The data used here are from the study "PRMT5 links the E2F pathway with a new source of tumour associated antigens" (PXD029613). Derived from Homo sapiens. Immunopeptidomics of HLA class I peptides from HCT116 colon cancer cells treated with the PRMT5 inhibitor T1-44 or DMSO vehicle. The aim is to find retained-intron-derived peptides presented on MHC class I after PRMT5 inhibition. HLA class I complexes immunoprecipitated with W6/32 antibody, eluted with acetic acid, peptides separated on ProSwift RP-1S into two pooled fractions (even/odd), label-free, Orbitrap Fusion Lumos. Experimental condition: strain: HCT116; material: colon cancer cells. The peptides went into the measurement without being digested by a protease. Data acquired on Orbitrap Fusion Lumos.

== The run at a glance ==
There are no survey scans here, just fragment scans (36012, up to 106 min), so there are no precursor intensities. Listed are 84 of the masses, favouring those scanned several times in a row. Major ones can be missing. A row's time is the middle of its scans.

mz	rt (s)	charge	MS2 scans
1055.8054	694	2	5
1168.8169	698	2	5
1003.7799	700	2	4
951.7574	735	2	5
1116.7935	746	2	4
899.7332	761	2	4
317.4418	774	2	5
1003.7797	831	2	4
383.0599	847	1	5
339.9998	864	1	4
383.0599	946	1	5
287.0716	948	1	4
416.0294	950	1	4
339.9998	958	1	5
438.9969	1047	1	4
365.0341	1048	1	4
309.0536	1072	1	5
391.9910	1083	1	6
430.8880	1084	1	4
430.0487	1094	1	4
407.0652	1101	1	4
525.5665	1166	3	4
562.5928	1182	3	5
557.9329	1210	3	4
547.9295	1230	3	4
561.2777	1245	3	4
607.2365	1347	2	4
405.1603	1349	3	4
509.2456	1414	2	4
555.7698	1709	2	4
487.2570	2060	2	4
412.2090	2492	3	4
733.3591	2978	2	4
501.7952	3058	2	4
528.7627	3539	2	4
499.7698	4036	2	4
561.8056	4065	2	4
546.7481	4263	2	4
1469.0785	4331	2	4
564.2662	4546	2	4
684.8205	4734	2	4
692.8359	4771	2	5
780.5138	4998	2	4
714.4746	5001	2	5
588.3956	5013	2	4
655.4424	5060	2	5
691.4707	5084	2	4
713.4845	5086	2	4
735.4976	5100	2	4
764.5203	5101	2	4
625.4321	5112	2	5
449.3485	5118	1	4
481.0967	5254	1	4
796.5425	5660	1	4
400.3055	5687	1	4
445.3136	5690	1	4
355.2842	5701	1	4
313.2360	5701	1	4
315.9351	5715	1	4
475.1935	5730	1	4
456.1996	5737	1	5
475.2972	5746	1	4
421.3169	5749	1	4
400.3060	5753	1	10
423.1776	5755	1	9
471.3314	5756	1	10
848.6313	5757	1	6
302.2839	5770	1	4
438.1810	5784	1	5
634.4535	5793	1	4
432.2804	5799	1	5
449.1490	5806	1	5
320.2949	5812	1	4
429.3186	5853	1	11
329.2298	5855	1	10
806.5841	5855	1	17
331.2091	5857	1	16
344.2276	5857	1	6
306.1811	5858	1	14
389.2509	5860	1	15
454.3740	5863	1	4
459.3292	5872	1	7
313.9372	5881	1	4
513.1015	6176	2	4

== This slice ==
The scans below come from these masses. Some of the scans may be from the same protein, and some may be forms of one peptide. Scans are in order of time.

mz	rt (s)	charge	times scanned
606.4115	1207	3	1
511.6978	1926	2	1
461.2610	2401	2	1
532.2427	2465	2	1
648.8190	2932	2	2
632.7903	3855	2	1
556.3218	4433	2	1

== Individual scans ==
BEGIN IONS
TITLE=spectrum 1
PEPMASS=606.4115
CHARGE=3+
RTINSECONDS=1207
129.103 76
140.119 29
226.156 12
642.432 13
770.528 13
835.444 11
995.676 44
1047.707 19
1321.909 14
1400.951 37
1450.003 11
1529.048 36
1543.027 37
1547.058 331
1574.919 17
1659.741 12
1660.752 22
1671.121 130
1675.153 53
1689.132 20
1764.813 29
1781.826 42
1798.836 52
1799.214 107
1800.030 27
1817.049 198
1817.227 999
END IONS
Fragment matches: y(6) = 642.432, y(7) +K = 770.528, y(9) +PK = 995.676, y(12) +VVK = 1321.909, y(13) +K = 1450.003, y(14) +P = 1547.058, y(15) +K = 1675.153, b(10) = 1047.707, b(15) = 1543.027, b(16) +K = 1671.121, y(1)-H2O = 129.103, parent = 1817.227
Proposed peptide: AAKPKVVKPKKAAPKKK
Est. probability: 99%
From: Histone H1.2 (H1-2, P16403)

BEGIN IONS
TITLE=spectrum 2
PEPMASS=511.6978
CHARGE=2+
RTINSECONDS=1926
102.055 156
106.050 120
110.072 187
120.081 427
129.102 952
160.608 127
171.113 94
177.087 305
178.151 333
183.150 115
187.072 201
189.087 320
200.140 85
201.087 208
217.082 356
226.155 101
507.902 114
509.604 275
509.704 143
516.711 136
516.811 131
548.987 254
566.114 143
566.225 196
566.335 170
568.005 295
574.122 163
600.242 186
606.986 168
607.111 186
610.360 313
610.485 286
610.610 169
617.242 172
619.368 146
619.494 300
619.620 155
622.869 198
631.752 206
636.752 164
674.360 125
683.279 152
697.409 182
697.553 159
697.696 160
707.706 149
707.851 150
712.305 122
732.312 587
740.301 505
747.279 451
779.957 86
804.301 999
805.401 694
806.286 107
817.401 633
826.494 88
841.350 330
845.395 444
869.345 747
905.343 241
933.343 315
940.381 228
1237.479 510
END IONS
Fragment matches: b(2) +AE = 201.087, b(5) +HDF = 600.242, b(6) +M[Oxidation] = 747.279, b(7) +G = 804.301, b(8) +E = 933.343, b(6)-CH4SO = 683.279, b(7)-CH4SO = 740.301, b(8)-CH4SO = 869.345, a(8) = 905.343, imm(E) = 102.055, imm(H) = 110.072, imm(F) = 120.081
Proposed peptide: AEHDFM[Oxidation]GEA
Est. probability: 95%
From: Calmodulin-regulated spectrin-associated protein 1 (CAMSAP1, Q5T5Y3)

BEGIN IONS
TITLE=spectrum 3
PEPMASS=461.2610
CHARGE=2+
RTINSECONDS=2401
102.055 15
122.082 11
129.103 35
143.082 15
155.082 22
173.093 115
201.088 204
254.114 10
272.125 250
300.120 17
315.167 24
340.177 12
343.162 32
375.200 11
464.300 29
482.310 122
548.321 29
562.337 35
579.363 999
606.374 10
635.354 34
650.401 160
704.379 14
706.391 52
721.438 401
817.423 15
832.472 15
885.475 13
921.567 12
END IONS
Fragment matches: y(4) = 482.310, y(5) +P = 579.363, y(6) +A = 650.401, y(7) +A = 721.438, b(2) +AE = 201.088, b(3) +A = 272.125, b(4) +A = 343.162, y(4)-H2O = 464.300, y(5)-NH3 = 562.337, y(8)-H2O = 832.472, b(3)-H2O = 254.114, a(2) = 173.093, a(4) = 315.167, int(AA) = 143.082, imm(E) = 102.055
Proposed peptide: AEAAPPLRP
Est. probability: 99%
From: Calmodulin-regulated spectrin-associated protein 1 (CAMSAP1, Q5T5Y3)

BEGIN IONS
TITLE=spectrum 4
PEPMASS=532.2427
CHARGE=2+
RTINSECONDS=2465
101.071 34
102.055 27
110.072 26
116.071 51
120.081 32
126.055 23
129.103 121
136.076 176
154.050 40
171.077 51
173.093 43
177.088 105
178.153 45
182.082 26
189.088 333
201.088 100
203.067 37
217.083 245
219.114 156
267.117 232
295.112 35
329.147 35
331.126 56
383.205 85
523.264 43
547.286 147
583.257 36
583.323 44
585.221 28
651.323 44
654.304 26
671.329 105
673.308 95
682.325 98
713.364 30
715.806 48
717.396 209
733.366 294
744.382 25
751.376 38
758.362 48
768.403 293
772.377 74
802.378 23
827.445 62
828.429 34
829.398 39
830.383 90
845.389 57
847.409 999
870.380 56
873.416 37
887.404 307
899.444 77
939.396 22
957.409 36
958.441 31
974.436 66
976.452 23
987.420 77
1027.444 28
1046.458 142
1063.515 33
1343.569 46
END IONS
Fragment matches: y(2) +SA = 177.088, y(5) +RVD = 547.286, y(6) +W = 733.366, y(7) +N = 847.409, y(8) +E = 976.452, b(2) +SE = 217.083, b(3) +N = 331.126, b(5) +WR = 673.308, b(6) +V = 772.377, b(7) +D = 887.404, b(8) +S = 974.436, y(7)-H2O = 829.398, y(7)-NH3 = 830.383, y(8)-H2O = 958.441, b(7)-NH3 = 870.380, b(8)-NH3 = 957.409, a(2) = 189.088, a(6) = 744.382, int(DS) = 203.067, imm(E) = 102.055
Proposed peptide: SENWRVDSA
Est. probability: 99%
From: Low molecular weight phosphotyrosine protein phosphatase (ACP1, P24666)

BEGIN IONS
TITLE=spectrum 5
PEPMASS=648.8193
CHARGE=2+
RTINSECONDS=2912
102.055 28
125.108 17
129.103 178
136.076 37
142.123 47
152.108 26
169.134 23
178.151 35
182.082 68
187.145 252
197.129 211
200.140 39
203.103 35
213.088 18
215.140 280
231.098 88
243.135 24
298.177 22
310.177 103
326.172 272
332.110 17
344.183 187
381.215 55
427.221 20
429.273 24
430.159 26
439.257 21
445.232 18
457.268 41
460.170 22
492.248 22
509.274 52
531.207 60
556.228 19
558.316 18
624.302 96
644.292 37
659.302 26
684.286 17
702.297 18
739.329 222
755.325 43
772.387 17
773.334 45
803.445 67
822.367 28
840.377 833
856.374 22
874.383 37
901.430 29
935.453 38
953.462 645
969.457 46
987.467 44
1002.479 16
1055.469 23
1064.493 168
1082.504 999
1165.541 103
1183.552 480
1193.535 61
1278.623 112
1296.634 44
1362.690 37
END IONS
Fragment matches: y(1) +Y = 182.082, y(2) +K = 310.177, y(3) +A = 381.215, y(4) +Q = 509.274, y(5) +D = 624.302, y(6) +D = 739.329, y(7) +T = 840.377, y(8) +L = 953.462, y(9) +E = 1082.504, y(10) +T = 1183.552, b(2) +LT = 215.140, b(3) +E = 344.183, b(4) +L = 457.268, b(5) +T = 558.316, b(9) = 987.467, y(4)-NH3 = 492.248, y(7)-H2O = 822.367, y(8)-H2O = 935.453, y(9)-H2O = 1064.493, y(10)-H2O = 1165.541, b(2)-H2O = 197.129, b(3)-H2O = 326.172, b(4)-H2O = 439.257, b(9)-H2O = 969.457, a(2) = 187.145, a(4) = 429.273, parent = 1296.634, int(AK) = 200.140, int(TE-CO) = 203.103, int(TE-H2O) = 213.088, int(TE) = 231.098, int(EL) = 243.135, int(TDD) = 332.110, int(DDQA) = 430.159, int(TELT) = 445.232, int(TDDQ) = 460.170, imm(E) = 102.055, imm(Y) = 136.076
Proposed peptide: LTELTDDQAKY
Est. probability: 99%
From: S-adenosylhomocysteine hydrolase-like protein 1 (AHCYL1, O43865)

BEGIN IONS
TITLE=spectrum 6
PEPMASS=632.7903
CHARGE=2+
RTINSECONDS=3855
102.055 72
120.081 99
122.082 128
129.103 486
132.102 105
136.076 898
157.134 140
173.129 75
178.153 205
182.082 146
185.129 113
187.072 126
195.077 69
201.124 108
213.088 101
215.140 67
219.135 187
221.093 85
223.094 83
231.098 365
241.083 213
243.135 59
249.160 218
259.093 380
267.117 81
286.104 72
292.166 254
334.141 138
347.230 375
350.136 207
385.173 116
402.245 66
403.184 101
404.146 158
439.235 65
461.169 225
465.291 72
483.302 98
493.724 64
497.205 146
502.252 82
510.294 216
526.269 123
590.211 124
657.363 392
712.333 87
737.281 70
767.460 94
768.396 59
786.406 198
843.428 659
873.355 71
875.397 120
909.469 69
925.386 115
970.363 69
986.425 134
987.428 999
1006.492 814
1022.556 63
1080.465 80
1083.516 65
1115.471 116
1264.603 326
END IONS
Fragment matches: y(1) +L = 132.102, y(2) +S = 219.135, y(3) +K = 347.230, y(4) +Y = 510.294, y(5) +F = 657.363, y(6) +E = 786.406, y(7) +G = 843.428, y(8) +Y = 1006.492, b(2) +EE = 259.093, y(2)-H2O = 201.124, y(6)-H2O = 768.396, b(2)-H2O = 241.083, b(3)-H2O = 404.146, b(4)-H2O = 461.169, b(5)-H2O = 590.211, b(6)-H2O = 737.281, b(9)-H2O = 1115.471, a(1) = 102.055, a(2) = 231.098, int(GE) = 187.072, int(YG) = 221.093, int(YK) = 292.166, int(GEF) = 334.141, int(EYG) = 350.136, int(FYK) = 439.235, int(YGEF) = 497.205, int(FYKS) = 526.269, imm(F) = 120.081, imm(Y) = 136.076
Proposed peptide: EEYGEFYKSL
Est. probability: 99%
From: Heat shock protein HSP 90-beta (HSP90AB1, P08238) (or a close relative)

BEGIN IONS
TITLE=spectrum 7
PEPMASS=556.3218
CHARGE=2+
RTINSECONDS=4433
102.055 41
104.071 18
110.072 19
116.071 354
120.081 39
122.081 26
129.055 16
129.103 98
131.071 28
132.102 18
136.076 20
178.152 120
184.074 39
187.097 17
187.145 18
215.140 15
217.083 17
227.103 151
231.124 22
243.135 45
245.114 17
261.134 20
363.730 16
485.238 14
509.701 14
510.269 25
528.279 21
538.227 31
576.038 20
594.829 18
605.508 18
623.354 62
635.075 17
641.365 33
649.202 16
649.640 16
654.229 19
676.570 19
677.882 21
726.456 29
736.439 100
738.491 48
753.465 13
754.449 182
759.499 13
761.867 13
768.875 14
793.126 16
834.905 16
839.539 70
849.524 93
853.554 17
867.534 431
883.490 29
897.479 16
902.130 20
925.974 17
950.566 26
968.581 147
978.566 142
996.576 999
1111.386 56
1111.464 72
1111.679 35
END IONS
Fragment matches: y(1) +P = 116.071, y(2) +E = 245.114, y(7) = 853.554, b(4) = 528.279, b(5) +L = 641.365, b(6) +I = 754.449, b(7) +L = 867.534, b(8) +E = 996.576, y(2)-H2O = 227.103, b(4)-H2O = 510.269, b(5)-H2O = 623.354, b(6)-H2O = 736.439, b(7)-H2O = 849.524, b(8)-H2O = 978.566, a(1) = 102.055, a(6) = 726.456, a(7) = 839.539, a(8) = 968.581, int(EL-CO) = 215.140, int(EL) = 243.135
Proposed peptide: EELRLILEP
Est. probability: 99%
From: Midasin (MDN1, Q9NU22)

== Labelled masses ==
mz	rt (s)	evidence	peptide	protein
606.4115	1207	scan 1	AAKPKVVKPKKAAPKKK	H1-2
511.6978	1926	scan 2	AEHDFM[Oxidation]GEA	CAMSAP1
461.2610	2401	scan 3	AEAAPPLRP	CAMSAP1
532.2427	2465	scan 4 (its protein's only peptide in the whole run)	SENWRVDSA	ACP1 (rests on one peptide)
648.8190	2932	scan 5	LTELTDDQAKY	AHCYL1
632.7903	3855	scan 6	EEYGEFYKSL	HSP90AB1 (or a close relative)
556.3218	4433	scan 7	EELRLILEP	MDN1

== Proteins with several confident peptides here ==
- Scans 2 and 3: 2 peptides of Calmodulin-regulated spectrin-associated protein 1 (CAMSAP1, Q5T5Y3). These scans cover residues 748-756 and 924-932 of its 1602 residues.